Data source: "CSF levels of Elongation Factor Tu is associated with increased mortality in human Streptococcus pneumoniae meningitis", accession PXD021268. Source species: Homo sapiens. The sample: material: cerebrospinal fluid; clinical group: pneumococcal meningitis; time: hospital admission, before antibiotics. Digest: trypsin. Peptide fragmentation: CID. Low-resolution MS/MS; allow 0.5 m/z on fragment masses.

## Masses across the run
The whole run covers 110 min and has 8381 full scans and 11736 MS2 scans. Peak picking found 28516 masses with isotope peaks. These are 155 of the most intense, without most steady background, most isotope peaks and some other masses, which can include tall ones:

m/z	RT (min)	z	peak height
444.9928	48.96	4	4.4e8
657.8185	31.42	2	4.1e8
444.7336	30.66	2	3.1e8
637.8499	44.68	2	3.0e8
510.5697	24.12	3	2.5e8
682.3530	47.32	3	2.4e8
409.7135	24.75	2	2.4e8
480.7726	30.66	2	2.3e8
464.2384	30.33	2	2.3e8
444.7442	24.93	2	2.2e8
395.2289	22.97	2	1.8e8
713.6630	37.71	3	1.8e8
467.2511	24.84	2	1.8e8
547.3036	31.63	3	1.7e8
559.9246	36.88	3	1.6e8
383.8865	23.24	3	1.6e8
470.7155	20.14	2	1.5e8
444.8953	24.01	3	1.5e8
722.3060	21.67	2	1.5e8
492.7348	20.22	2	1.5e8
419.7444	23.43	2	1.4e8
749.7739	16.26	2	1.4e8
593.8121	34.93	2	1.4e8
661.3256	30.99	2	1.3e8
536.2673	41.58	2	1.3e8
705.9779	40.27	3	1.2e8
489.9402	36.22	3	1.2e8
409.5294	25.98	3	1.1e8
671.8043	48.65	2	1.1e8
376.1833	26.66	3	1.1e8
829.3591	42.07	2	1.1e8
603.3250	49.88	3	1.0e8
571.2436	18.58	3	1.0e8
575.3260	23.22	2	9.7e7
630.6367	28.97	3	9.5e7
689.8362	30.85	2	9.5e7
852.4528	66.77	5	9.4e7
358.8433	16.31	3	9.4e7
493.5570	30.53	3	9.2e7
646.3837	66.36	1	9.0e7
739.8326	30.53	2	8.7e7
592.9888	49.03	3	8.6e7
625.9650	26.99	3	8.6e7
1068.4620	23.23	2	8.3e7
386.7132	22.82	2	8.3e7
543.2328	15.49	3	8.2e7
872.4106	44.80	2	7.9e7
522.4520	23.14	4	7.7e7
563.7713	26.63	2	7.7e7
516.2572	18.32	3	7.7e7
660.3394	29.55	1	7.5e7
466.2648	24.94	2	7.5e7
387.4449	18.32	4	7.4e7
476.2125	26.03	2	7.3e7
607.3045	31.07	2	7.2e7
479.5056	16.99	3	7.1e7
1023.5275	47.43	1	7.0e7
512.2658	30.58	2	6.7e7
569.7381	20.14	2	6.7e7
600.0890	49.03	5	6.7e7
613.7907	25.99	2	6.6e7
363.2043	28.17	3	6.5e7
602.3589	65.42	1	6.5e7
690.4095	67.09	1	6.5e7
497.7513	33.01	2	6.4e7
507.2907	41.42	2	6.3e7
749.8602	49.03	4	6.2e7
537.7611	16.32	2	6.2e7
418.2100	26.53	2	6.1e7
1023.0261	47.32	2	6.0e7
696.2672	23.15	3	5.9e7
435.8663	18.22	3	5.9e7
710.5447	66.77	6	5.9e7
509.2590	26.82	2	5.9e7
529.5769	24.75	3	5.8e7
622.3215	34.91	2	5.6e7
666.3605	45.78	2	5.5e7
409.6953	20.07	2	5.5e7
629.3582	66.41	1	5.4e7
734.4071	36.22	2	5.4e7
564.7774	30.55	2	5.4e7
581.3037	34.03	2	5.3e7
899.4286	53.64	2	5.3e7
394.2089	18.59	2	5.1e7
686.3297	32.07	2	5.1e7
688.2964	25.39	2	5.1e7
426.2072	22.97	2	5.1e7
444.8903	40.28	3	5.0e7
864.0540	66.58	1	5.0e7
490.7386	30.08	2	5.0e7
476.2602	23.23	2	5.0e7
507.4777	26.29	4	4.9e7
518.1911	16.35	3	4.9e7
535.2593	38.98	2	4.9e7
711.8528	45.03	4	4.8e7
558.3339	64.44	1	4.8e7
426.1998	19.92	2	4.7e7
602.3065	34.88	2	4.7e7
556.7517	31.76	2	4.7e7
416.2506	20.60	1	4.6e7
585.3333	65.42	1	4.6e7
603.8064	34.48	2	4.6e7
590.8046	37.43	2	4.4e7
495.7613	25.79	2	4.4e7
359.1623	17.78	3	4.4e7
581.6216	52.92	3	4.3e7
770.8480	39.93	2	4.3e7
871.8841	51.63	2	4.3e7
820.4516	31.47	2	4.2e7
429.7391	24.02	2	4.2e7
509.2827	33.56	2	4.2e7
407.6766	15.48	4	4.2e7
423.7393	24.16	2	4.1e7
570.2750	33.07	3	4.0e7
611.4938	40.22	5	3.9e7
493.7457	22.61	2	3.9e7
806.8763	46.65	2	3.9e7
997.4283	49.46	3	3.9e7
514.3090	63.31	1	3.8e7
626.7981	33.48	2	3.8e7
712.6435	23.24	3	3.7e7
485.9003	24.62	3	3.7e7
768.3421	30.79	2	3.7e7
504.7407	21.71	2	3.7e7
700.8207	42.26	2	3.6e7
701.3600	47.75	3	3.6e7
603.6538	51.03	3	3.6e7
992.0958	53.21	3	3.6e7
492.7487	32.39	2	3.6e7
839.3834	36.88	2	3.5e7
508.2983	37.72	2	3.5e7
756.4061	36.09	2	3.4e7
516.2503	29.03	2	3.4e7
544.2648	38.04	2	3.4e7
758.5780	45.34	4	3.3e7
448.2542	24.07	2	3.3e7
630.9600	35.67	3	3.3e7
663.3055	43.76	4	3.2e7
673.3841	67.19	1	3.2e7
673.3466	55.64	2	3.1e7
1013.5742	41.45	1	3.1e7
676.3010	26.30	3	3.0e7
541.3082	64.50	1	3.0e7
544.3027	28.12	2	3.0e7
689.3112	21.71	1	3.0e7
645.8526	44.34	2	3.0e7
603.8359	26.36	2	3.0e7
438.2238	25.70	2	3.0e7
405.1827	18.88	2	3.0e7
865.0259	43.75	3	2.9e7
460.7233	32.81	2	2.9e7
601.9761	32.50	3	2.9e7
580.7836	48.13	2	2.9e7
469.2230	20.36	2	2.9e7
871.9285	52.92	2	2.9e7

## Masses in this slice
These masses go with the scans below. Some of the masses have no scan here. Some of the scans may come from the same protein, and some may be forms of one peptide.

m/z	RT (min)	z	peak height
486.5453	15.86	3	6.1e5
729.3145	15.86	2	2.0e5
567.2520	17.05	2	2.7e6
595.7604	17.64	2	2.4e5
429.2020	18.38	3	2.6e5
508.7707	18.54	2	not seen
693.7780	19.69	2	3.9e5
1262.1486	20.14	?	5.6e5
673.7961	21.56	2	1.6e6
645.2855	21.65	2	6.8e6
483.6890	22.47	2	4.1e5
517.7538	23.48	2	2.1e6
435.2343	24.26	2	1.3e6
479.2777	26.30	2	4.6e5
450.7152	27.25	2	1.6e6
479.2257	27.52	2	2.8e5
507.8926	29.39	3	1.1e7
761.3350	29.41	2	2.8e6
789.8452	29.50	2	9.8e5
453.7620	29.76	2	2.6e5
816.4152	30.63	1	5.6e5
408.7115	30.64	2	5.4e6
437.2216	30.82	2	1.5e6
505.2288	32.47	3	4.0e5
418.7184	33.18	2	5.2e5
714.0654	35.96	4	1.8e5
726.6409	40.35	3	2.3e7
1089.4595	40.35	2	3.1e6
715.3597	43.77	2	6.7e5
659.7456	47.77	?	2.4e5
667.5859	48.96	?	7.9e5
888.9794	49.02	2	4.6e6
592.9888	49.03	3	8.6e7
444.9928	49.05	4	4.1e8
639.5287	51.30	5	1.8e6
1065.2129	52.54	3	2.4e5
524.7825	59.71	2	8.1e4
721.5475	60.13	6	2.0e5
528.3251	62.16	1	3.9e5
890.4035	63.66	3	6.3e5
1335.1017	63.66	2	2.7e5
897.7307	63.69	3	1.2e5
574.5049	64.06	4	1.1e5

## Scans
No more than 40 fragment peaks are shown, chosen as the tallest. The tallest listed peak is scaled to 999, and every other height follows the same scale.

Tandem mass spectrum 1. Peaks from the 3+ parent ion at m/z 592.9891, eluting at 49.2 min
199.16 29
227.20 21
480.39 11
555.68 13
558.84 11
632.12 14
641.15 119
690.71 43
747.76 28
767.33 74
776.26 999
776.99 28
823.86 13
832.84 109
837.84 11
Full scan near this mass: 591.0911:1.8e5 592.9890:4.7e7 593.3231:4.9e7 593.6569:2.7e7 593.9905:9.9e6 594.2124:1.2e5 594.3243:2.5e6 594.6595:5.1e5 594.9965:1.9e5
Top candidate: LLGNVLVC[Carbamidomethyl]VLAHHFGK, probability 0.90
Labelled peaks:
199.16: a2+
227.20: b2+
641.15: y11++
690.71: y12++
747.76: y13++
776.26: y14++
832.84: y15++

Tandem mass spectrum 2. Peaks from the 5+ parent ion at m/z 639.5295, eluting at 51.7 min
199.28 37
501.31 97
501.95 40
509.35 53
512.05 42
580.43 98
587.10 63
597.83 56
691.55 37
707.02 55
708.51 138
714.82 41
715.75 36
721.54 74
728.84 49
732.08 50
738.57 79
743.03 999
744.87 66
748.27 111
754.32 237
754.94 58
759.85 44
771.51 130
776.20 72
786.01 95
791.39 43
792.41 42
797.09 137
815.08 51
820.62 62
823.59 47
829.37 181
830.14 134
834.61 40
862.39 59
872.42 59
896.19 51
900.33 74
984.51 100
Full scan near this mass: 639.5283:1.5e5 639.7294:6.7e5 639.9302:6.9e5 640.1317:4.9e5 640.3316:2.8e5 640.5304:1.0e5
Top candidate: [Carbamidomethyl]-LLGNVLVC[Carbamidomethyl]VLAHHFGKEFTPPVQAAYQK, probability 0.10; LLGNVLVC[Carbamidomethyl]VLAHH[Carbamidomethyl]FGKEFTPPVQAAYQK, probability 0.10; LLGNVLVC[Carbamidomethyl]VLAH[Carbamidomethyl]HFGKEFTPPVQAAYQK, probability 0.10; anything else, probability 0.70
Too few site-determining ions to place the modification firmly.
Labelled peaks, taking the likeliest candidate:
501.31: y9++
509.35: y4+
580.43: y5+
708.51: y6+
754.32: y13++

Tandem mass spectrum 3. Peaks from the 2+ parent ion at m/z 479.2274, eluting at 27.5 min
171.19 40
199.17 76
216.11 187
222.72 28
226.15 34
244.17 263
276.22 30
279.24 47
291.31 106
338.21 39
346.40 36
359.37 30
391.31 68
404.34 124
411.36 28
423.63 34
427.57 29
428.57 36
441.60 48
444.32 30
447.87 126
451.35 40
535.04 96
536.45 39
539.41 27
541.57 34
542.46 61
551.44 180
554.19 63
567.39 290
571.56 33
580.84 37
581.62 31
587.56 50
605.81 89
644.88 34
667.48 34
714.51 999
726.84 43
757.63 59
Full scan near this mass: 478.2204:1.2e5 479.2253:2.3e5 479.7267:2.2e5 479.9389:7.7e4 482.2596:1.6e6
Top candidate: [Carbamidomethyl]-GEFYIGSK, probability 0.55; GE[Carbamidomethyl]FYIGSK, probability 0.15; anything else, probability 0.30
Too few site-determining ions to place the modification firmly.
Labelled peaks, taking the likeliest candidate:
216.11: a2+
226.15: b2-H2O+
244.17: b2+
291.31: y3+
391.31: b3+
404.34: y4+
554.19: b4+
567.39: y5+
667.48: b5+
714.51: y6+

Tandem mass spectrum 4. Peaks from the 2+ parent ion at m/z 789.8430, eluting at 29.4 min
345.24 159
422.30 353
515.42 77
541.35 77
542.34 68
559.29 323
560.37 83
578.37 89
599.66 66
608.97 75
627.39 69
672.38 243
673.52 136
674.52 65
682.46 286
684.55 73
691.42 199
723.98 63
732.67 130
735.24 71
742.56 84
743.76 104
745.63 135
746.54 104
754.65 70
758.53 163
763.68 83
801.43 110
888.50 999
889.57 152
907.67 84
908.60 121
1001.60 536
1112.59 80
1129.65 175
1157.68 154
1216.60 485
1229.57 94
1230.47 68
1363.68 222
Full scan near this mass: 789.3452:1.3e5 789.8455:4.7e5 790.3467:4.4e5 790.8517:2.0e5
Top candidate: [Carbamidomethyl]-GTFSQLSELHC[Carbamidomethyl]DK, probability 0.80; anything else, probability 0.20
Labelled peaks:
345.24: b3-H2O+
422.30: y3+
541.35: y4-H2O+
559.29: y4+
578.37: b5+
608.97: y10++
672.38: y5+
673.52: y5+ iso1
682.46: y11++
691.42: b6+
723.98: y12-H2O++
801.43: y6+
888.50: y7+
889.57: y7+ iso1
1001.60: y8+
1112.59: y9-NH3+
1129.65: y9+
1157.68: b10+
1216.60: y10+
1363.68: y11+

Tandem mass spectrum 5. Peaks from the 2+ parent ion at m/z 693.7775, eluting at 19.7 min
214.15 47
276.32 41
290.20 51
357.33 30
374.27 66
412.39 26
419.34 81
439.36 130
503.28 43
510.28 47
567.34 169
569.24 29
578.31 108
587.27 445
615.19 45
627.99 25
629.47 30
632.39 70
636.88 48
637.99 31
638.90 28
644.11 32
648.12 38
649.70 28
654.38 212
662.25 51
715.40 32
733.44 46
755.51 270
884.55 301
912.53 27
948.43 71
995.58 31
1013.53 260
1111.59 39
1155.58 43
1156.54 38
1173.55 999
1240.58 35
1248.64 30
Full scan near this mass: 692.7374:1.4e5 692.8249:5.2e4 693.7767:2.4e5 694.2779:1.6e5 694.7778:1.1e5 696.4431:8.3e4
Top candidate: [Carbamidomethyl]-GVC[Carbamidomethyl]EETSGAYEK, probability 0.60; anything else, probability 0.40
Labelled peaks:
214.15: b2+
276.32: y2+
374.27: b3+
439.36: y3+
503.28: b4+
510.28: y4+
567.34: y5+
578.31: y10-H2O++
587.27: y10++
632.39: b5+
636.88: y11++
654.38: y6+
715.40: b6-H2O+
733.44: b6+
755.51: y7+
884.55: y8+
948.43: b9+
995.58: y9-H2O+
1013.53: y9+
1111.59: b10+
1155.58: y10-H2O+
1173.55: y10+
1240.58: b11+

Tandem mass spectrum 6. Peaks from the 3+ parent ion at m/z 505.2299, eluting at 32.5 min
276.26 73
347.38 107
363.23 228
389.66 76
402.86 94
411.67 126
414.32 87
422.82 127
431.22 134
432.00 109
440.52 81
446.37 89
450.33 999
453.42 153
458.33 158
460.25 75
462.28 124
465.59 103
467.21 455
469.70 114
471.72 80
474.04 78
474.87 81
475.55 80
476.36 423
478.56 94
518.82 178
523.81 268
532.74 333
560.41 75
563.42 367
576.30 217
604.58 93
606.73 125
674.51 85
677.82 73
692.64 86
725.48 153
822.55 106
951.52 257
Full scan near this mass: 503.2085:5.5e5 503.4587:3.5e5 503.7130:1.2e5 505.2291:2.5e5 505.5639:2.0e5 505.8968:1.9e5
Top candidate: C[Carbamidomethyl]LHFYTELSSTR, probability 0.99
Labelled peaks:
276.26: y2+
363.23: y3+
402.86: b6-H2O++
411.67: b6++
450.33: y4+
467.21: b7-H2O++
476.36: b7++
523.81: b8-H2O++
532.74: b8++
563.42: y5+
576.30: b9++
677.82: y11++
822.55: b6+
951.52: b7+

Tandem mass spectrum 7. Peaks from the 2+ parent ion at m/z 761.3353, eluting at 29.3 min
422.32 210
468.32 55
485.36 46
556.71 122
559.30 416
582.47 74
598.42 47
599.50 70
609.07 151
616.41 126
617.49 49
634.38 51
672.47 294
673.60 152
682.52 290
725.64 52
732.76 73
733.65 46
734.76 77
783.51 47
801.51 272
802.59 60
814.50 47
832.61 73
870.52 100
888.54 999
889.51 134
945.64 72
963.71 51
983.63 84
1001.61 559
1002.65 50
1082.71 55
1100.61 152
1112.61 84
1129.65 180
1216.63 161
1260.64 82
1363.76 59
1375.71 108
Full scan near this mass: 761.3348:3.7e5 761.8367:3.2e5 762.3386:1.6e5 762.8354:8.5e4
Top candidate: GTFSQLSELHC[Carbamidomethyl]DK, probability 0.99
Labelled peaks:
422.32: y3+
559.30: y4+
609.07: y10++
616.41: b6-H2O+
634.38: b6+
672.47: y5+
673.60: y5+ iso1
682.52: y11++
783.51: y6-H2O+
801.51: y6+
802.59: y6+ iso1
832.61: b8-H2O+
870.52: y7-H2O+
888.54: y7+
889.51: y7+ iso1
945.64: b9-H2O+
963.71: b9+
983.63: y8-H2O+
1001.61: y8+
1002.65: y8+ iso1
1082.71: b10-H2O+
1100.61: b10+
1112.61: y9-NH3+
1129.65: y9+
1216.63: y10+
1260.64: b11+
1363.76: y11+
1375.71: b12+

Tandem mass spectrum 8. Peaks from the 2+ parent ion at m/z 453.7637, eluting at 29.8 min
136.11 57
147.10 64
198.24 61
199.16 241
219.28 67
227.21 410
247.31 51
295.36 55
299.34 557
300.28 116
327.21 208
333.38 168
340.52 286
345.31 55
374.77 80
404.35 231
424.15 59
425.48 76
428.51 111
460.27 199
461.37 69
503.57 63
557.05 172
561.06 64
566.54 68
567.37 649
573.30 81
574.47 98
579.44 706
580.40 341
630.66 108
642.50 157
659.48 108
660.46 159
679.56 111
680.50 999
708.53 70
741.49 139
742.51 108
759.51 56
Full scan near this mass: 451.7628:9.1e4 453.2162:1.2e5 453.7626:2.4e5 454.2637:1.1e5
Top candidate: LLLSFWK, probability 0.60; anything else, probability 0.40
Labelled peaks:
147.10: y1+
199.16: a2+
227.21: b2+
333.38: y2+
567.37: y4+
574.47: b5+
680.50: y5+

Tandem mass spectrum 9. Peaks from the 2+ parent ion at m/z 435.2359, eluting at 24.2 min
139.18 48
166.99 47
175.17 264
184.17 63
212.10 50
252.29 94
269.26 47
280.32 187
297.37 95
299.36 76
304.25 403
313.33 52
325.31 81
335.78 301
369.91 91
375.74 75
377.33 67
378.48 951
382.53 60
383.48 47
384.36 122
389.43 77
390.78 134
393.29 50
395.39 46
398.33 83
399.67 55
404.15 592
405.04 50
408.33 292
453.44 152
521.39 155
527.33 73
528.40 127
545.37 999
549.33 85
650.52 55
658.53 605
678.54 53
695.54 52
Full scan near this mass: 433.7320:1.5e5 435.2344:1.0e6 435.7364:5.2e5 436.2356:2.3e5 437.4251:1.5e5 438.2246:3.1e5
Top candidate: [Carbamidomethyl]-GPLQLER, probability 0.85; anything else, probability 0.15
Labelled peaks:
175.17: y1+
184.17: a2+
212.10: b2+
297.37: a3+
304.25: y2+
325.31: b3+
378.48: y6++
453.44: b4+
527.33: y4-H2O+
528.40: y4-NH3+
545.37: y4+
549.33: b5-NH3+
658.53: y5+
678.54: b6-NH3+
695.54: b6+

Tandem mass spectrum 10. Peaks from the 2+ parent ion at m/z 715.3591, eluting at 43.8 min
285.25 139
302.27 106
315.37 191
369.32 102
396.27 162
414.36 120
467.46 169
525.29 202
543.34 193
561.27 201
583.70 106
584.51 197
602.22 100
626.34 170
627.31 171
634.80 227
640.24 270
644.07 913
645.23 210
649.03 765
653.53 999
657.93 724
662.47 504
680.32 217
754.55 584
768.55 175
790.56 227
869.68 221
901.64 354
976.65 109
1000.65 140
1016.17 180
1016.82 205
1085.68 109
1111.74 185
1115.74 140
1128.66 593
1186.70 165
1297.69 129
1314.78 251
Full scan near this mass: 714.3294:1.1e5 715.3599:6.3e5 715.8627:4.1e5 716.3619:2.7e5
Top candidate: QGEVFTKPQLWP, probability 0.99
Labelled peaks:
302.27: y2+
315.37: b3+
396.27: b4-H2O+
414.36: b4+
525.29: y4-H2O+
543.34: y4+ or b5-H2O+
561.27: b5+
640.24: y5+
657.93: b11++
662.47: b6+
768.55: y6+
790.56: b7+
869.68: y7+
1016.82: y8+
1111.74: b10-NH3+
1115.74: y9+
1128.66: b10+
1297.69: b11-NH3+
1314.78: b11+

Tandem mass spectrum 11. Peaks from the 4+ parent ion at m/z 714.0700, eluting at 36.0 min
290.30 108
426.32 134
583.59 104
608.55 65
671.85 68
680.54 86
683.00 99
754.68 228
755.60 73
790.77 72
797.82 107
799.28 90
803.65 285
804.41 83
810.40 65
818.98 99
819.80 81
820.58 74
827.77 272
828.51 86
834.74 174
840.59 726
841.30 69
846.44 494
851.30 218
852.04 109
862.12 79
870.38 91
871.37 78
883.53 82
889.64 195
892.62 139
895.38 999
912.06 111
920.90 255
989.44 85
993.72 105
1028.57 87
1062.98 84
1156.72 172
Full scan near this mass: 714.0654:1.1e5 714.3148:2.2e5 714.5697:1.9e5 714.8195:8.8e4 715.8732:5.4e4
Top candidate: LFQFHFH[Carbamidomethyl]WGSTNEHGSEHTVDGVK, probability 0.30; LFQFH[Carbamidomethyl]FHWGSTNEHGSEHTVDGVK, probability 0.20; [Carbamidomethyl]-LFQFHFHWGSTNEHGSEHTVDGVK, probability 0.20; anything else, probability 0.30
Too few site-determining ions to place the modification firmly.
Labelled peaks, taking the likeliest candidate:
583.59: y11++
799.28: y15++
827.77: y16++
851.30: b21+++
870.38: b22+++
920.90: y17++
1028.57: y10+

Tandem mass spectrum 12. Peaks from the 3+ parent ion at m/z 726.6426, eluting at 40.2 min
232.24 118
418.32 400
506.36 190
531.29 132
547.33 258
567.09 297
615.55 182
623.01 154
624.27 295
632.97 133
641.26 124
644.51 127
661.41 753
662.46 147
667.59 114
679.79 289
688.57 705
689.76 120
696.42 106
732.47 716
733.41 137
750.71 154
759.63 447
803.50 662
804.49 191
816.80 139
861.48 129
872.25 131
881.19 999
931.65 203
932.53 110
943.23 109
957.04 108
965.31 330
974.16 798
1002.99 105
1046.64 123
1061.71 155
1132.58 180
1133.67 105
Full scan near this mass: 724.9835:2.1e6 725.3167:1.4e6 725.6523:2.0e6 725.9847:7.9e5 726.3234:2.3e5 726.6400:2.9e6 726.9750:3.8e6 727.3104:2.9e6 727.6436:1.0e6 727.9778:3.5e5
Top candidate: FFGHGAEDSLADQAANEWGR, probability 0.99
Labelled peaks:
232.24: y2+
418.32: y3+
531.29: b10++
547.33: y4+
567.09: b11++
615.55: b12-H2O++
624.27: b12++
661.41: y5+
662.46: y5+ iso1
688.57: b13++
732.47: y6+
733.41: y6+ iso1
759.63: b15++
803.50: y7+
804.49: y7+ iso1
816.80: b16++ or y15++
861.48: b8+
881.19: b17++
931.65: y8+
932.53: y8+ iso1
965.31: b18-H2O++
974.16: b18++
1046.64: y9+
1061.71: b10+
1132.58: b11+
1133.67: b11+ iso1

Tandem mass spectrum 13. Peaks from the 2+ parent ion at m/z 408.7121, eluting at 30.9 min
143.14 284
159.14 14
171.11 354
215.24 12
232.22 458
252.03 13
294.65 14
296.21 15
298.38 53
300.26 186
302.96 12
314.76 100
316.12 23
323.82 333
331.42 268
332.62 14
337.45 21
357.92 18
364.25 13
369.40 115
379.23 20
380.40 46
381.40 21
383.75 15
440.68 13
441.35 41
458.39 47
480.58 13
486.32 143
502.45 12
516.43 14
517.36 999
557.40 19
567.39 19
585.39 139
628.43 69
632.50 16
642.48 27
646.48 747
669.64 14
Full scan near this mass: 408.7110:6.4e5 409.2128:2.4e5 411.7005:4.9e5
Top candidate: GLEWVGR, probability 0.99
Labelled peaks:
143.14: a2+
171.11: b2+
232.22: y2+
300.26: b3+
314.76: y5-H2O++
323.82: y5++
331.42: y3+
380.40: y6++
458.39: a4+
486.32: b4+
517.36: y4+
585.39: b5+
628.43: y5-H2O+
642.48: b6+
646.48: y5+

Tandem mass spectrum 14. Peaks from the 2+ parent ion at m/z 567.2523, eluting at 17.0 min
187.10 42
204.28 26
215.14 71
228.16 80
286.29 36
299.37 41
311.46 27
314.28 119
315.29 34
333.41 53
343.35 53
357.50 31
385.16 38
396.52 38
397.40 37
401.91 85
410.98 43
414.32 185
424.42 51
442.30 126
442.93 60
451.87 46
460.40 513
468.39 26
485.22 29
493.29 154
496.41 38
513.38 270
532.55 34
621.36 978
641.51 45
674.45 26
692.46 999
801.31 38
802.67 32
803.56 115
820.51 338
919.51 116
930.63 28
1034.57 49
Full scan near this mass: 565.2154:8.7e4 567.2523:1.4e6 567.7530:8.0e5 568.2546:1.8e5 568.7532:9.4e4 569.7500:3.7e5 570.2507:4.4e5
Top candidate: VDVQAGAC[Carbamidomethyl]EGK, probability 0.99
Labelled peaks:
204.28: y2+
215.14: b2+
286.29: a3+
311.46: y6++
314.28: b3+
333.41: y3+
401.91: y8-H2O++
410.98: y8++
414.32: a4+
424.42: b4-H2O+
442.30: b4+
460.40: y9++
493.29: y4+
496.41: b5-NH3+
513.38: b5+
621.36: y6+
641.51: b7+
674.45: y7-H2O+
692.46: y7+
803.56: y8-NH3+
820.51: y8+
919.51: y9+
930.63: b9+
1034.57: y10+

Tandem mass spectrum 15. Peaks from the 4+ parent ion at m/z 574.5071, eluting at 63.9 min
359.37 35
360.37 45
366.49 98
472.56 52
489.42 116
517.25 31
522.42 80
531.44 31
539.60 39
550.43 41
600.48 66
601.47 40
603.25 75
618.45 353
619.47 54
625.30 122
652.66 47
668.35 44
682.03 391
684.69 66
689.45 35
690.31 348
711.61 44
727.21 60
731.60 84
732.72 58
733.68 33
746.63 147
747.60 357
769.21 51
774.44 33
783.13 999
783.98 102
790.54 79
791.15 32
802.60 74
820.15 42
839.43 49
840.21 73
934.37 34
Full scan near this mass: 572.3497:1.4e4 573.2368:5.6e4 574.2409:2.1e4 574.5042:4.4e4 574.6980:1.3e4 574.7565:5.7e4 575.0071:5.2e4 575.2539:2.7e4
Top candidate: VQLSNDFDEYIMAIEQTIK and a potassium ion in place of a proton (+37.956 Da), position not fixed by the fragments, probability 0.40; anything else, probability 0.60
Labelled peaks:
366.49: y6++
489.42: y4+
600.48: y5-H2O+
618.45: y5+
619.47: y5+ iso1
625.30: b10++
682.03: b11++
731.60: y6+
746.63: y12++
747.60: b12++
783.13: b13++
802.60: y7+
820.15: y13++
839.43: b14++

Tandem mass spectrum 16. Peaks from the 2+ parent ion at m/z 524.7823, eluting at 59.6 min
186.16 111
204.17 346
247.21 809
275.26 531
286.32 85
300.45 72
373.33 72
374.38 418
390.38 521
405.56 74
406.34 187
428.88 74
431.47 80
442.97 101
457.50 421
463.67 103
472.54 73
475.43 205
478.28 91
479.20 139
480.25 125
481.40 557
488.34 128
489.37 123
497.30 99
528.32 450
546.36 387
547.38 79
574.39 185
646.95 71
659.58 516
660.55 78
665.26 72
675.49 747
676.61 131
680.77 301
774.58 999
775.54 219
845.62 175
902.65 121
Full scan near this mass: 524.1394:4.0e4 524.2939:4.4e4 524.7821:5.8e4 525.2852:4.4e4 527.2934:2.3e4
Top candidate: C[Carbamidomethyl]NSIVTVKK, probability 0.98
Labelled peaks:
247.21: a2+
275.26: y2+ or b2+
374.38: y3+
475.43: y4+ or b4+
574.39: b5+ or y5+
675.49: b6+
676.61: b6+ iso1
774.58: y7+
775.54: y7+ iso1
902.65: b8+

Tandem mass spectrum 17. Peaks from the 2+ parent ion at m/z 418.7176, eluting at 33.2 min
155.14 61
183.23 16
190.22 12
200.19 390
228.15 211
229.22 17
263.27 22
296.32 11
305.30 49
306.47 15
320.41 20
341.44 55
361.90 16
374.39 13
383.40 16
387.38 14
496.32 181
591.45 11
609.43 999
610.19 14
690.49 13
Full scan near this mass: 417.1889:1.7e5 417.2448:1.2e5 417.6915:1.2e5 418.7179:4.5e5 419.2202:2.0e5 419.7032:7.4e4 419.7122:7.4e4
Top candidate: QVISFDK, probability 0.70; QVLFDSK, probability 0.25
The fragments do not clearly separate these candidates.
Labelled peaks, taking the likeliest candidate:
200.19: a2+
228.15: b2+
305.30: y5++
341.44: b3+
496.32: y4+
609.43: y5+

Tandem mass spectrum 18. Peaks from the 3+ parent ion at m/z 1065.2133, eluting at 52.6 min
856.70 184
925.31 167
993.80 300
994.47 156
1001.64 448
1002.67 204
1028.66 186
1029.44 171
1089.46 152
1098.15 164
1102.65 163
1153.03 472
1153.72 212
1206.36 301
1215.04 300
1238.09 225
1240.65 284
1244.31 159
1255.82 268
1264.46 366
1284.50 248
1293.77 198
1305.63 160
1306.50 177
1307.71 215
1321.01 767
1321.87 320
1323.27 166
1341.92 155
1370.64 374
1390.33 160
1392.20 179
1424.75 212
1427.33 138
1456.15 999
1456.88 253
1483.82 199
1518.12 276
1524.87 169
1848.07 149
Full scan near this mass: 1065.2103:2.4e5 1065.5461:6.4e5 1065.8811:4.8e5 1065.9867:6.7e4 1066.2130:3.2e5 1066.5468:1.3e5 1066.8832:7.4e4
Top candidate: no reliable match

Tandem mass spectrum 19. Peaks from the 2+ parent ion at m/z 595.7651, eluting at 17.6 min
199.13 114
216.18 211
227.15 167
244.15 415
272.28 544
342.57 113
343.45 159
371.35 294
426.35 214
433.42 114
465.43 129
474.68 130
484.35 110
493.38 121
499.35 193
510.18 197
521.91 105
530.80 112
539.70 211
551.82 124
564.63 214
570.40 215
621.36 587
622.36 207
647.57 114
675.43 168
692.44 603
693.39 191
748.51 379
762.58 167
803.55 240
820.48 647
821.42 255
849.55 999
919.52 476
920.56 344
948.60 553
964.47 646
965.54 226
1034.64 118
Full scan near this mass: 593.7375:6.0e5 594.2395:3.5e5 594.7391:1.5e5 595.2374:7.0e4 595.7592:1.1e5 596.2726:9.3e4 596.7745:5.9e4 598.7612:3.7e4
Against scan 14, this peptide measures about 57.03 Da heavier. Shared peaks include scan 14's y4+, y6+, y7+, y8+, y9+ and y10+. Moved by the same mass: scan 14's b2+ to 272.28, b3+ to 371.35, b4+ to 499.35, b5+ to 570.40.
Top candidate: [Carbamidomethyl]-VDVQAGAC[Carbamidomethyl]EGK, probability 0.70; VD[Carbamidomethyl]VQAGAC[Carbamidomethyl]EGK, probability 0.10; anything else, probability 0.20
Too few site-determining ions to place the modification firmly.
Labelled peaks, taking the likeliest candidate:
244.15: a2+
272.28: b2+
343.45: a3+
371.35: b3+
493.38: y4+
499.35: b4+
570.40: b5+
621.36: y6+
622.36: y6+ iso1
675.43: y7-NH3+
692.44: y7+
693.39: y7+ iso1
820.48: y8+
821.42: y8+ iso1
919.52: y9+
920.56: y9+ iso1
1034.64: y10+

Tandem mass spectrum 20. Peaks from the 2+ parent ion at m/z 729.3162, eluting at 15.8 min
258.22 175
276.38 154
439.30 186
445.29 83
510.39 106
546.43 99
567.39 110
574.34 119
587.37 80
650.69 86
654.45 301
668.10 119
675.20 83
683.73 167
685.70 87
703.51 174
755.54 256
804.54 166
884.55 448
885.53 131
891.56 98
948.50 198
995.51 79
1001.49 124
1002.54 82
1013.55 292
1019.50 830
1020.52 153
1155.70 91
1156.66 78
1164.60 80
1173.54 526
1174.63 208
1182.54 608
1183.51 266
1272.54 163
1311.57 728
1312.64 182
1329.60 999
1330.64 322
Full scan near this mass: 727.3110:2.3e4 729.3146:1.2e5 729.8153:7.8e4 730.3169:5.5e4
Top candidate: KGVC[Carbamidomethyl]EETSGAYEK, probability 0.99
Labelled peaks:
258.22: y2-H2O+
276.38: y2+
439.30: y3+
445.29: b4+
510.39: y4+
546.43: a5+
567.39: y5+
574.34: b5+
587.37: y10++
654.45: y6+
703.51: b6+
755.54: y7+
804.54: b7+
884.55: y8+
885.53: y8+ iso1
891.56: b8+
948.50: b9+
995.51: y9-H2O+
1001.49: b10-H2O+
1013.55: y9+
1019.50: b10+
1020.52: b10+ iso1
1164.60: b11-H2O+
1173.54: y10+
1174.63: y10+ iso1
1182.54: b11+
1183.51: b11+ iso1
1272.54: y11+
1311.57: b12+
1312.64: b12+ iso1
1329.60: y12+
1330.64: y12+ iso1

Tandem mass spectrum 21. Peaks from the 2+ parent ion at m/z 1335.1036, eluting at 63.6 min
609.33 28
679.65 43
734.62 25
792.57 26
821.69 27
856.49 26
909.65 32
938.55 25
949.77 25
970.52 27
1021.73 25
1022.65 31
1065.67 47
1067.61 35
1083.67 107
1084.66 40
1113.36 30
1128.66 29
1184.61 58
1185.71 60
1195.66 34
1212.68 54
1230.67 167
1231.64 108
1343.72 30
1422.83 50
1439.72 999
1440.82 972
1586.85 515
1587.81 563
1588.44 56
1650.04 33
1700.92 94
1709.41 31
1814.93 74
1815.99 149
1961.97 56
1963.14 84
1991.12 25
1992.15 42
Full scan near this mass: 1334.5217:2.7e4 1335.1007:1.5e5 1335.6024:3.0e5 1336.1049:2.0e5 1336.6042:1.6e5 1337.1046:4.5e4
Top candidate: GVYSSDVFDIFPGTYQTLEMFPR, probability 0.90
Labelled peaks:
609.33: b6+
792.57: y6+
970.52: b9+
1021.73: y8+
1065.67: b10-H2O+
1083.67: b10+
1084.66: b10+ iso1
1184.61: y9+
1212.68: b11-H2O+
1230.67: b11+
1231.64: b11+ iso1
1422.83: y12-NH3+
1439.72: y12+
1440.82: y12+ iso1
1586.85: y13+
1587.81: y13+ iso1
1814.93: y15+
1961.97: y16+
1963.14: a18+
1991.12: b18+

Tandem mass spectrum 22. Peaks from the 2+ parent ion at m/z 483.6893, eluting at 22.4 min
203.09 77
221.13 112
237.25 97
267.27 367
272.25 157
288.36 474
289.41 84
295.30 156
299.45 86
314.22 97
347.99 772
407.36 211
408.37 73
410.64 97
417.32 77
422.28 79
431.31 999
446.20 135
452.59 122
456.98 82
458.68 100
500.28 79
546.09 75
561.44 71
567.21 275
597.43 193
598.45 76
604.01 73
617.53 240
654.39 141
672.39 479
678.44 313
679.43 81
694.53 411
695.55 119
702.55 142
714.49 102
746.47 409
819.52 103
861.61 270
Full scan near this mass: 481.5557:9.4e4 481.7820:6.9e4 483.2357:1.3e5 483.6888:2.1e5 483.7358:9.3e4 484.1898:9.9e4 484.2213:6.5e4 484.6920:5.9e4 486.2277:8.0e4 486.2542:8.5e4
Top candidate: FFGHGAEDS, probability 0.99
Labelled peaks:
203.09: y2-H2O+
221.13: y2+
267.27: a2+
295.30: b2+
299.45: y6-H2O++
410.64: y8++
431.31: b8++
597.43: y6-H2O+
598.45: y6-H2O+ iso1
617.53: b6+
654.39: y7-H2O+
672.39: y7+
746.47: b7+
819.52: y8+
861.61: b8+

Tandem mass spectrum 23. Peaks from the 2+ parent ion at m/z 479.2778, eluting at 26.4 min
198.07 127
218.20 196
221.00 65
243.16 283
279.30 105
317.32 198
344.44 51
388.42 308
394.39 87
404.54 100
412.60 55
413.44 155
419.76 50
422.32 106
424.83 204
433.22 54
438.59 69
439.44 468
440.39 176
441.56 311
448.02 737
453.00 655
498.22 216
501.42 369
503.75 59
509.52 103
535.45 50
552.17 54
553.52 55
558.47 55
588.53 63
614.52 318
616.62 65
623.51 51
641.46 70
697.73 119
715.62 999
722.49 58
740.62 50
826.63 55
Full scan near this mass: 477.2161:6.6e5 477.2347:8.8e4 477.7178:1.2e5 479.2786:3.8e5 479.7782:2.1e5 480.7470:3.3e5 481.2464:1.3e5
Top candidate: [Carbamidomethyl]-GQTLLAVAK, probability 0.70; anything else, probability 0.30
Labelled peaks:
218.20: y2+
243.16: b2+
317.32: y3+
388.42: y4+
413.44: y8-H2O++
422.32: y8++
501.42: y5+
553.52: b5-NH3+
614.52: y6+
623.51: b6-H2O+
641.46: b6+
715.62: y7+
722.49: b7-H2O+
740.62: b7+
826.63: y8-NH3+

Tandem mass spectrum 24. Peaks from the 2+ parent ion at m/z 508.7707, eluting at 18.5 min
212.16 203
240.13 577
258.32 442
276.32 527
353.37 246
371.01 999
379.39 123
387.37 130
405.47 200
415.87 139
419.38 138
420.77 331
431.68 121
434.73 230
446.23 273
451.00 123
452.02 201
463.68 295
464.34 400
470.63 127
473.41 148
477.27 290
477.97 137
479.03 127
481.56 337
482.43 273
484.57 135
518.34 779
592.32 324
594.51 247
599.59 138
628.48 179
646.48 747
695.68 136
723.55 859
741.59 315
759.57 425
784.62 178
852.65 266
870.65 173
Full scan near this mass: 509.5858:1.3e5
Top candidate: [Carbamidomethyl]-EALKLEEK, probability 0.60; E[Carbamidomethyl]ALKLEEK, probability 0.30
Too few site-determining ions to place the modification firmly.
Labelled peaks, taking the likeliest candidate:
240.13: b2-H2O+
258.32: b2+
276.32: y2+
353.37: b3-H2O+
387.37: y3-H2O+
405.47: y3+
415.87: y7++
518.34: y4+
594.51: b5-H2O+
628.48: y5-H2O+
646.48: y5+
723.55: b6-H2O+
741.59: b6+
759.57: y6+
852.65: b7-H2O+
870.65: b7+

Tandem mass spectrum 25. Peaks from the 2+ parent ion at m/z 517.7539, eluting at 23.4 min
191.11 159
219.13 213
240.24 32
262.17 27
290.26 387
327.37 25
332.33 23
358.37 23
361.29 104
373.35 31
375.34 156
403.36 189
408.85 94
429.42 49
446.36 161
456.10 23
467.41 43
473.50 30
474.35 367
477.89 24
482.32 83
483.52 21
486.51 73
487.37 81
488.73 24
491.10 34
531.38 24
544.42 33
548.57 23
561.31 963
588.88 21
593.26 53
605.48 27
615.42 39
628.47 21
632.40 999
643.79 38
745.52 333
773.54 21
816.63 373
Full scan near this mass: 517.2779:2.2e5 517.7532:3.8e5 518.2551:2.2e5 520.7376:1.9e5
Top candidate: M[Oxidation]AALTQDIR, probability 0.98
Labelled peaks:
191.11: a2+
219.13: b2+
262.17: a3+
290.26: b3+
373.35: y6++
375.34: a4+
403.36: y3+
408.85: y7++
487.37: b5-NH3+
531.38: y4+
632.40: y5+
745.52: y6+
816.63: y7+

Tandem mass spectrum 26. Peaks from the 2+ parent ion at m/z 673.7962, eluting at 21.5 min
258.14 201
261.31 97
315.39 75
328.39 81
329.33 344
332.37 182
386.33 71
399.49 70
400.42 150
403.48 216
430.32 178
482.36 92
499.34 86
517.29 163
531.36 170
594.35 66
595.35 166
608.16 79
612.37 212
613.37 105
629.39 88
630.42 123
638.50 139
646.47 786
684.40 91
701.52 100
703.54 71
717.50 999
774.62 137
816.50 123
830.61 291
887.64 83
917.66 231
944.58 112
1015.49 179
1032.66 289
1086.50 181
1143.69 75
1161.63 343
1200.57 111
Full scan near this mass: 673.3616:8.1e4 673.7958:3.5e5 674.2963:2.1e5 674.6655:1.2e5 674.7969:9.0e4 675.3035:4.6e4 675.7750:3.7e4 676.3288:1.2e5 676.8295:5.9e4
Top candidate: [Carbamidomethyl]-GAEDSLADQAANK, probability 0.75; anything else, probability 0.25
Labelled peaks:
261.31: y2+
332.37: y3+
386.33: y4-NH3+
403.48: y4+
430.32: b4+
499.34: b5-H2O+
517.29: b5+
531.36: y5+
608.16: y12-H2O++
612.37: b6-H2O+
613.37: b6-H2O+ iso1
629.39: y6-NH3+
630.42: b6+
646.47: y6+
701.52: b7+
717.50: y7+
816.50: b8+
830.61: y8+
917.66: y9+
944.58: b9+
1015.49: b10+
1032.66: y10+
1086.50: b11+
1143.69: y11-H2O+
1161.63: y11+
1200.57: b12+

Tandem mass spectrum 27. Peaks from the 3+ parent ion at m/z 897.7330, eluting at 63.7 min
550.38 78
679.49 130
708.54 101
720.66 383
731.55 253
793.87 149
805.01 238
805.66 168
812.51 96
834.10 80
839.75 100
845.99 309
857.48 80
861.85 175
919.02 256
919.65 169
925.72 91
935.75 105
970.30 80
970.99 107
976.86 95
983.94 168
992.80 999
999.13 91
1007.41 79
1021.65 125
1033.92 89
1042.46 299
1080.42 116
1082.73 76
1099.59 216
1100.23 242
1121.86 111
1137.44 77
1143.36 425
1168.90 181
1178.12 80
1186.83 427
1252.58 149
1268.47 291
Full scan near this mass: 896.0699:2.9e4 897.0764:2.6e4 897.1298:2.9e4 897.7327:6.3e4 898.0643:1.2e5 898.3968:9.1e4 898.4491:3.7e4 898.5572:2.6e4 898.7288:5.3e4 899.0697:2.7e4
Top candidate: no peptide assigned

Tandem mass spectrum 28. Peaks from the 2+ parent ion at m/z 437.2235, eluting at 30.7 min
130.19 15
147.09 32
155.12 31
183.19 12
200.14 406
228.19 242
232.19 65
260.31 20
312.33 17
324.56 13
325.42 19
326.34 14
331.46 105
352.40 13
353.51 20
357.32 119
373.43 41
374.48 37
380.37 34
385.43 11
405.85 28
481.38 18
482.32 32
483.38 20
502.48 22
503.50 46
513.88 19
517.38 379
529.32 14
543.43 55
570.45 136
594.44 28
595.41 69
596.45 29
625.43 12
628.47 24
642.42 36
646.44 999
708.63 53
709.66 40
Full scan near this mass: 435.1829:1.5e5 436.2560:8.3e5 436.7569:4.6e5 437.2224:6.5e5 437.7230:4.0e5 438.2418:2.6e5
Relative to scan 13, the neutral mass is about 57.02 Da heavier. Shared peaks include scan 13's y2+, y3+, y4+, y5+ and y6++. Moved by the same mass: scan 13's b2+ to 228.19, b3+ to 357.32, b4+ to 543.43, b5+ to 642.42.
Top candidate: [Carbamidomethyl]-GLEWVGR, probability 0.80; anything else, probability 0.20
Labelled peaks:
200.14: a2+
228.19: b2+
232.19: y2+
331.46: y3+
357.32: b3+
380.37: y6++
517.38: y4+
543.43: b4+
628.47: y5-H2O+
642.42: b5+
646.44: y5+

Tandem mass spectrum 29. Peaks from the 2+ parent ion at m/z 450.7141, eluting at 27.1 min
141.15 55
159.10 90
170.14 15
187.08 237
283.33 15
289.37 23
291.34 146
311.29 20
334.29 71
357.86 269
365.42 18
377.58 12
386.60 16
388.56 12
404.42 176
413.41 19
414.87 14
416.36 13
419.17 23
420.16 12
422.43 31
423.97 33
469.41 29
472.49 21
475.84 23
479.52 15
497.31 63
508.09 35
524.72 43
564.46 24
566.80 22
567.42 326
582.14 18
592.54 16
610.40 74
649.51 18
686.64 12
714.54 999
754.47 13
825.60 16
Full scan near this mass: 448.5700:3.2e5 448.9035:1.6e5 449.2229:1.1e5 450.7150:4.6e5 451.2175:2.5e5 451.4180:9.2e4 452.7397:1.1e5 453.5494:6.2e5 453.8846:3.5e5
Top candidate: GEFYIGSK, probability 0.99
Labelled peaks:
159.10: a2+
187.08: b2+
291.34: y3+
334.29: b3+
357.86: y6++
404.42: y4+
422.43: y7++
469.41: a4+
497.31: b4+
567.42: y5+
610.40: b5+
714.54: y6+
754.47: b7+

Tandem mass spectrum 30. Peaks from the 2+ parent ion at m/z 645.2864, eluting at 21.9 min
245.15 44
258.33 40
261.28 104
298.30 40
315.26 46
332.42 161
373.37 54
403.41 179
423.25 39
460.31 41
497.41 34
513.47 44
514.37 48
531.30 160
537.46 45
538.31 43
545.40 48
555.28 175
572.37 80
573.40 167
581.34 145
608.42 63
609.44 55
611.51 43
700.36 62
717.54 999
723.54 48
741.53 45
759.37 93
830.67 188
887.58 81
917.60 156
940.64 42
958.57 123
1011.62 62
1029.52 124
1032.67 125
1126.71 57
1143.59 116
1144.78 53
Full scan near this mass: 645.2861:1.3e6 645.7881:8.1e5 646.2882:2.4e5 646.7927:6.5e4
Top candidate: GAEDSLADQAANK, probability 0.99
Labelled peaks:
258.33: b3+
261.28: y2+
332.42: y3+
373.37: b4+
403.41: y4+
460.31: b5+
513.47: y5-H2O+
514.37: y5-NH3+
531.30: y5+
545.40: a6+
555.28: b6-H2O+
572.37: y11-H2O++
573.40: b6+
581.34: y11++
700.36: y7-NH3+
717.54: y7+
741.53: b8-H2O+
759.37: b8+
830.67: y8+
887.58: b9+
917.60: y9+
940.64: b10-H2O+
958.57: b10+
1011.62: b11-H2O+
1029.52: b11+
1032.67: y10+
1126.71: b12-NH3+
1143.59: b12+

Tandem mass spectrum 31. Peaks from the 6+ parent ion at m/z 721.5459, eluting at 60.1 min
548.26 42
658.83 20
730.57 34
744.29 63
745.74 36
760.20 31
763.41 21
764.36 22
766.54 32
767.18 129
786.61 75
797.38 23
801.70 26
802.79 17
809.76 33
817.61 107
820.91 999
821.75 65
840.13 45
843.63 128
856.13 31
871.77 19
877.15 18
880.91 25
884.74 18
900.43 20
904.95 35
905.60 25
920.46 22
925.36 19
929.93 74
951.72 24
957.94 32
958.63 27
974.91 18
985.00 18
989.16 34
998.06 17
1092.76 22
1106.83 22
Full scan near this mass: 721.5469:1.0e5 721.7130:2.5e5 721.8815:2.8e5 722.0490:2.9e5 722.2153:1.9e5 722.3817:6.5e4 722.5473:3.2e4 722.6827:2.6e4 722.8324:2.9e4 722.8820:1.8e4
Top candidate: no reliable match

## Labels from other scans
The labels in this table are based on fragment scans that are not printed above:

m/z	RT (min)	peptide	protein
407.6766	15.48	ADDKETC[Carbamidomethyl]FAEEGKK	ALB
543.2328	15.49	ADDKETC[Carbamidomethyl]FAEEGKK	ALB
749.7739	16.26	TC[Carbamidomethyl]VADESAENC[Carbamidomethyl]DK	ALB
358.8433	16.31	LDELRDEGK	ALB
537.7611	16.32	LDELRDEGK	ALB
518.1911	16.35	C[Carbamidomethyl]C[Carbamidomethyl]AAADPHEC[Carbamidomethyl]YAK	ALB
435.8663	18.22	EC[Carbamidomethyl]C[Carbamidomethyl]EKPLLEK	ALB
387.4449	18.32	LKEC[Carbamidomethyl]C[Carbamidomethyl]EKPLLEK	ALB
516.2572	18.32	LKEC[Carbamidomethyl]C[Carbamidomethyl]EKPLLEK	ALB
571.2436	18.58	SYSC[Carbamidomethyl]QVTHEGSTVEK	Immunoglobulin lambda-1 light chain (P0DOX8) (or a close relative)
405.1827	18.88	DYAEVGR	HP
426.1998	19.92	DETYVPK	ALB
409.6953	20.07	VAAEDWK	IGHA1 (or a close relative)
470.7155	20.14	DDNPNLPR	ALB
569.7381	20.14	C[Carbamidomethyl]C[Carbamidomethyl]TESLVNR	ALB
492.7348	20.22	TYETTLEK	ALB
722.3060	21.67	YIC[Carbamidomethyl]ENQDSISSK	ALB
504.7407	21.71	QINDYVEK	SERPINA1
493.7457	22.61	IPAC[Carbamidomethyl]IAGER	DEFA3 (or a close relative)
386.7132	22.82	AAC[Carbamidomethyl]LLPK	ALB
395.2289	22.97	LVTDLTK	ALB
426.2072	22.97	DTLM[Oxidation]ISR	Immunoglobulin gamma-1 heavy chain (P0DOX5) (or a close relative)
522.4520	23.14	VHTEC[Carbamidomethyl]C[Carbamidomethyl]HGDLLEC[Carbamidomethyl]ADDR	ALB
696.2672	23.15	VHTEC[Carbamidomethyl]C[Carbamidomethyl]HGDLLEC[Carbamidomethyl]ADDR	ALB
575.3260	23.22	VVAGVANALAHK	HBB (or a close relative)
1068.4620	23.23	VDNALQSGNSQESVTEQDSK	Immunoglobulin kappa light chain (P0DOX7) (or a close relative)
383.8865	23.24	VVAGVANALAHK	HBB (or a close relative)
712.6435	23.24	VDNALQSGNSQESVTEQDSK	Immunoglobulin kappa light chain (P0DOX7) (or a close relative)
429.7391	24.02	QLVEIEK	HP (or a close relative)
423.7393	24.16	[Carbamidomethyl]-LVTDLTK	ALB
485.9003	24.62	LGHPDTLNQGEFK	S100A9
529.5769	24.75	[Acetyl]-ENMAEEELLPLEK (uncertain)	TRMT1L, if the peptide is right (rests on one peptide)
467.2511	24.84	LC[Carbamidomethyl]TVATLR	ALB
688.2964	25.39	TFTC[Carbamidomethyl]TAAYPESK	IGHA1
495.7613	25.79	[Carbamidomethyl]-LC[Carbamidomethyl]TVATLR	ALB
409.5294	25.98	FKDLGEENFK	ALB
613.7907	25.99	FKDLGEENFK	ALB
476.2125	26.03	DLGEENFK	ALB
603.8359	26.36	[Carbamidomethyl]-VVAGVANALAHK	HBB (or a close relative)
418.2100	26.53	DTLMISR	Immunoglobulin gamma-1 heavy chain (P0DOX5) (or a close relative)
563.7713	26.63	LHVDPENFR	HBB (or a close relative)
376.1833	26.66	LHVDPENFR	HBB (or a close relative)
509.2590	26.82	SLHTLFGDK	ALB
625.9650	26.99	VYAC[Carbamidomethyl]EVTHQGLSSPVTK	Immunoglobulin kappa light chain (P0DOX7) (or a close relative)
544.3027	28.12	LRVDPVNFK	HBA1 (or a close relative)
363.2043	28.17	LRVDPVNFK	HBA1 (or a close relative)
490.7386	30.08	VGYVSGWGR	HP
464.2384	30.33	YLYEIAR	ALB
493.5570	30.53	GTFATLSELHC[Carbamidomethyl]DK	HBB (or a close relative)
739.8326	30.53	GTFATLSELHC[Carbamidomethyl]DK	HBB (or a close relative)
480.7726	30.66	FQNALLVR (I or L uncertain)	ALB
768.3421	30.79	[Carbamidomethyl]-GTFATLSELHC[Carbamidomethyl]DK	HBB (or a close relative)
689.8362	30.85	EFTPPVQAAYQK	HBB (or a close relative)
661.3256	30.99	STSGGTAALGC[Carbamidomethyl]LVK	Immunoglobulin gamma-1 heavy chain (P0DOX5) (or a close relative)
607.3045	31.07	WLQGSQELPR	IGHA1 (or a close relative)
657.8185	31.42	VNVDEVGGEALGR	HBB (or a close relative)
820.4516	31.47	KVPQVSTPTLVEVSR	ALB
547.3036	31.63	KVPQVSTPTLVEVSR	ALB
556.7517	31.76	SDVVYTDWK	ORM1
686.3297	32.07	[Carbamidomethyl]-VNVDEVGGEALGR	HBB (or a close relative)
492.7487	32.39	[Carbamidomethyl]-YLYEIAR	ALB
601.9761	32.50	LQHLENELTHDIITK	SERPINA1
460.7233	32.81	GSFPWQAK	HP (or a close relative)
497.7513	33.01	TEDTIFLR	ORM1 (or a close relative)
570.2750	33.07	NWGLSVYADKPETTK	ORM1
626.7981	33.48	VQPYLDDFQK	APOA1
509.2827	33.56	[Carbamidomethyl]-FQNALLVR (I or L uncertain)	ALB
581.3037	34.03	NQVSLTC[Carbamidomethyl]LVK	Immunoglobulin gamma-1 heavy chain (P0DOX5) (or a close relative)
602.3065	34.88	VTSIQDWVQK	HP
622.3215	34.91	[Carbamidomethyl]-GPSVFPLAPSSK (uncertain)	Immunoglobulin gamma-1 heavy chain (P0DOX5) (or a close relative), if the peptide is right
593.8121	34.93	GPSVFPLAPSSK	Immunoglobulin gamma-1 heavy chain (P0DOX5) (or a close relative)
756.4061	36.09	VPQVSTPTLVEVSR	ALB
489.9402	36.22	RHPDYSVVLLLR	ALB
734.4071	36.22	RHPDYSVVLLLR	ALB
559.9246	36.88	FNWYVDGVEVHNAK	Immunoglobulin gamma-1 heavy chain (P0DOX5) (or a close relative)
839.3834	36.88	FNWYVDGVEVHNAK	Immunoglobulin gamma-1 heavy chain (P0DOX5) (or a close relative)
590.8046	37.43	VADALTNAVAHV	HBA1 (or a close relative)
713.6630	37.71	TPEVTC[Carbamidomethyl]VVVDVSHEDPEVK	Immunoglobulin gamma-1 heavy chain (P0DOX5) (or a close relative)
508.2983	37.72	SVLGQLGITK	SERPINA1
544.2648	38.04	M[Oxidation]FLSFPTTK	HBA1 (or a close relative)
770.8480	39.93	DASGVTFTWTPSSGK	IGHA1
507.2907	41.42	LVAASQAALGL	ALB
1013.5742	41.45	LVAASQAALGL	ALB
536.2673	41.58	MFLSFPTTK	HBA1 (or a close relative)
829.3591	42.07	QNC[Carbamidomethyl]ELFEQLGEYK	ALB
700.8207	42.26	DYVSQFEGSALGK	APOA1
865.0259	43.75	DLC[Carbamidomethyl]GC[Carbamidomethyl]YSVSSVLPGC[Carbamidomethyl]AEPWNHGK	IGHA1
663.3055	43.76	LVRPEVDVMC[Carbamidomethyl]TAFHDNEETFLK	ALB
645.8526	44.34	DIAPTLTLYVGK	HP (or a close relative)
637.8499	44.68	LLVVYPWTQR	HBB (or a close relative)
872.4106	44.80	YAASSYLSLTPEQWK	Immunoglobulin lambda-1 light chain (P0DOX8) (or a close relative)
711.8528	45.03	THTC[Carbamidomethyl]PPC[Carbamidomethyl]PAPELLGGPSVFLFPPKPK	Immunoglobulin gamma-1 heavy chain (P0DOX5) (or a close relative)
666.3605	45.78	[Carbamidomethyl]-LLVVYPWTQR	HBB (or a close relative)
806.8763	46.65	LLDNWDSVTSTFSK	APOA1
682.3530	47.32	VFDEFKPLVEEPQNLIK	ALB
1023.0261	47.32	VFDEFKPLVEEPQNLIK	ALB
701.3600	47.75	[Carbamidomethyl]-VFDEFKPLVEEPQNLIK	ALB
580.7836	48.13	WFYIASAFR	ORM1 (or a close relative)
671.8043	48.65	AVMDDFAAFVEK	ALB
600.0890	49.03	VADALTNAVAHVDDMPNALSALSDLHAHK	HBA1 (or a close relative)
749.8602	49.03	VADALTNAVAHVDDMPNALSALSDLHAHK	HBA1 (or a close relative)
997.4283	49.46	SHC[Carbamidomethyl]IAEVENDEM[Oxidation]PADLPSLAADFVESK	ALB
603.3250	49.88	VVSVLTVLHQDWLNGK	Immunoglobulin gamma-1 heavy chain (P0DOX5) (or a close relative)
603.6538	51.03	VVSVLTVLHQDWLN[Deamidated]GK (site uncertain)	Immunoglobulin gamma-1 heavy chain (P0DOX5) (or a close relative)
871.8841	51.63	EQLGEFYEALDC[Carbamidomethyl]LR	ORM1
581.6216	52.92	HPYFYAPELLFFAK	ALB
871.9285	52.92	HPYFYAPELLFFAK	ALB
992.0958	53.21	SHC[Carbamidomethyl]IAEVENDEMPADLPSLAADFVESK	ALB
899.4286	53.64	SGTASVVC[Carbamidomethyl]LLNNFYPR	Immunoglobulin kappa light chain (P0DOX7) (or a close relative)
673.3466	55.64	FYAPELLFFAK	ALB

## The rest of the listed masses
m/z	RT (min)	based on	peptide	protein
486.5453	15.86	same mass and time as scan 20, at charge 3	KGVC[Carbamidomethyl]EETSGAYEK	AMBP
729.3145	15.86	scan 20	KGVC[Carbamidomethyl]EETSGAYEK	AMBP
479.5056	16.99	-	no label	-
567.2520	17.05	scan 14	VDVQAGAC[Carbamidomethyl]EGK	C4B (or a close relative)
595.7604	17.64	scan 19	[Carbamidomethyl]-VDVQAGAC[Carbamidomethyl]EGK (site uncertain)	C4B (or a close relative)
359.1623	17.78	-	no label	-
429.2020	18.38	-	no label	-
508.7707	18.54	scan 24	[Carbamidomethyl]-EALKLEEK (site uncertain)	C3
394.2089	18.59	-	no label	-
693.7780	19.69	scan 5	[Carbamidomethyl]-GVC[Carbamidomethyl]EETSGAYEK (uncertain)	AMBP, if the peptide is right
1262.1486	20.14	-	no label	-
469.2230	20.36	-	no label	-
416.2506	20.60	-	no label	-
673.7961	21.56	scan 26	[Carbamidomethyl]-GAEDSLADQAANK (uncertain)	SAA2, if the peptide is right
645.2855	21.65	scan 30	GAEDSLADQAANK	SAA2
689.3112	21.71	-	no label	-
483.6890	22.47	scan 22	FFGHGAEDS	SAA1
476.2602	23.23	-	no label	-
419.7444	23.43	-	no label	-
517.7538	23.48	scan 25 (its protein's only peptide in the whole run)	M[Oxidation]AALTQDIR	TFR2 (rests on one peptide)
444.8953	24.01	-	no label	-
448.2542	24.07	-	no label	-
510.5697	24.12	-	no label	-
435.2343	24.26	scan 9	[Carbamidomethyl]-GPLQLER	LRG1
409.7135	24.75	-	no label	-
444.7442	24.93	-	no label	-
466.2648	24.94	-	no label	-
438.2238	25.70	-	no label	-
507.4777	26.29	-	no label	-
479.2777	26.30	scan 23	[Carbamidomethyl]-GQTLLAVAK (uncertain)	LRG1, if the peptide is right
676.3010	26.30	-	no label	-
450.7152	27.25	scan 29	GEFYIGSK	CP
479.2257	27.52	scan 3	[Carbamidomethyl]-GEFYIGSK (uncertain)	CP, if the peptide is right
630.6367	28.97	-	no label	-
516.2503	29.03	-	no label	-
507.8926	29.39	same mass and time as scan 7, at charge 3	GTFSQLSELHC[Carbamidomethyl]DK	HBD (or a close relative)
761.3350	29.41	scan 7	GTFSQLSELHC[Carbamidomethyl]DK	HBD (or a close relative)
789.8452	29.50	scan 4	[Carbamidomethyl]-GTFSQLSELHC[Carbamidomethyl]DK (uncertain)	HBD (or a close relative), if the peptide is right
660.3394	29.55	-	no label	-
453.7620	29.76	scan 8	LLLSFWK (uncertain)	-
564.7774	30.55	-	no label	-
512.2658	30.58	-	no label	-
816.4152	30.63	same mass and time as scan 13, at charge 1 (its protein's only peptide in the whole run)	GLEWVGR	IGHV3-72 (or a close relative) (rests on one peptide)
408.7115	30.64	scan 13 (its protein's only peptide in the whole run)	GLEWVGR	IGHV3-72 (or a close relative) (rests on one peptide)
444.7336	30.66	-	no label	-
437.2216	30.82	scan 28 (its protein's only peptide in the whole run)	[Carbamidomethyl]-GLEWVGR (uncertain)	IGHV3-72 (or a close relative), if the peptide is right (rests on one peptide)
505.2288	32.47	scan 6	C[Carbamidomethyl]LHFYTELSSTR	CRP
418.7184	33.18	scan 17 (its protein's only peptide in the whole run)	QVISFDK (uncertain)	TBX18, if the peptide is right (rests on one peptide)
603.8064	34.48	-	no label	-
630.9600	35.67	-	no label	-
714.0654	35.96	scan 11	LFQFHFH[Carbamidomethyl]WGSTNEHGSEHTVDGVK (only a guess)	CA1, if the peptide is right
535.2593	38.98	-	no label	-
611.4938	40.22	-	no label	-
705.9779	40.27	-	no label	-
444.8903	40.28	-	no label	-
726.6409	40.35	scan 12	FFGHGAEDSLADQAANEWGR	SAA1
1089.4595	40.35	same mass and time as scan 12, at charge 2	FFGHGAEDSLADQAANEWGR	SAA1
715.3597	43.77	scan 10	QGEVFTKPQLWP	CRP
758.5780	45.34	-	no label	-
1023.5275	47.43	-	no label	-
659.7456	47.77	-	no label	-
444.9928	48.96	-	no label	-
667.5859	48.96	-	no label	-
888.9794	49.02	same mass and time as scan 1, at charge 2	LLGNVLVC[Carbamidomethyl]VLAHHFGK	HBB (or a close relative)
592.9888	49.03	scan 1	LLGNVLVC[Carbamidomethyl]VLAHHFGK	HBB (or a close relative)
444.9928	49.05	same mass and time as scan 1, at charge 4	LLGNVLVC[Carbamidomethyl]VLAHHFGK	HBB (or a close relative)
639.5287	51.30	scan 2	[Carbamidomethyl]-LLGNVLVC[Carbamidomethyl]VLAHHFGKEFTPPVQAAYQK (only a guess)	HBB (or a close relative), if the peptide is right
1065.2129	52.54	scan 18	no label	-
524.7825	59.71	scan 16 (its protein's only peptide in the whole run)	C[Carbamidomethyl]NSIVTVKK	MFN2 (rests on one peptide)
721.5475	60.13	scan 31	no label	-
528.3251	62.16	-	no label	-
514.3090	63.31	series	probably an ethoxylated polymer, one of a series with steps of C2H4O	-
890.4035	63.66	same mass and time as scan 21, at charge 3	GVYSSDVFDIFPGTYQTLEMFPR	CP
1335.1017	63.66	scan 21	GVYSSDVFDIFPGTYQTLEMFPR	CP
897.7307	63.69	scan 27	no label	-
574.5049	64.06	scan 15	VQLSNDFDEYIMAIEQTIK + a potassium ion in place of a proton (+37.956 Da) (site open) (only a guess)	C3, if the peptide is right
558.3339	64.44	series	probably an ethoxylated polymer, one of a series with steps of C2H4O	-
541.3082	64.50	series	probably an ethoxylated polymer, one of a series with steps of C2H4O	-
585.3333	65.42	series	probably an ethoxylated polymer, one of a series with steps of C2H4O	-
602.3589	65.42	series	probably an ethoxylated polymer, one of a series with steps of C2H4O	-
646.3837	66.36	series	probably an ethoxylated polymer, one of a series with steps of C2H4O	-
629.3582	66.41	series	probably an ethoxylated polymer, one of a series with steps of C2H4O	-
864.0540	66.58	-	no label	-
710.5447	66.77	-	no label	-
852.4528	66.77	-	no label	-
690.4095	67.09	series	probably an ethoxylated polymer, one of a series with steps of C2H4O	-
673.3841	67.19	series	probably an ethoxylated polymer, one of a series with steps of C2H4O	-

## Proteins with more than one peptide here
- Scans 6 and 10: 2 peptides of C-reactive protein (CRP, P02741). These scans cover residues 54-65 and 213-224 of its 224 residues.
- Scans 12 and 22: 2 peptides of Serum amyloid A-1 protein (SAA1, P0DJI8). These scans cover residues 86-105 of its 122 residues.
- Scans 21 and 29: 2 peptides of Ceruloplasmin (CP, P00450). These scans cover residues 771-778 and 1009-1031 of its 1065 residues. Scan 3 may belong here too.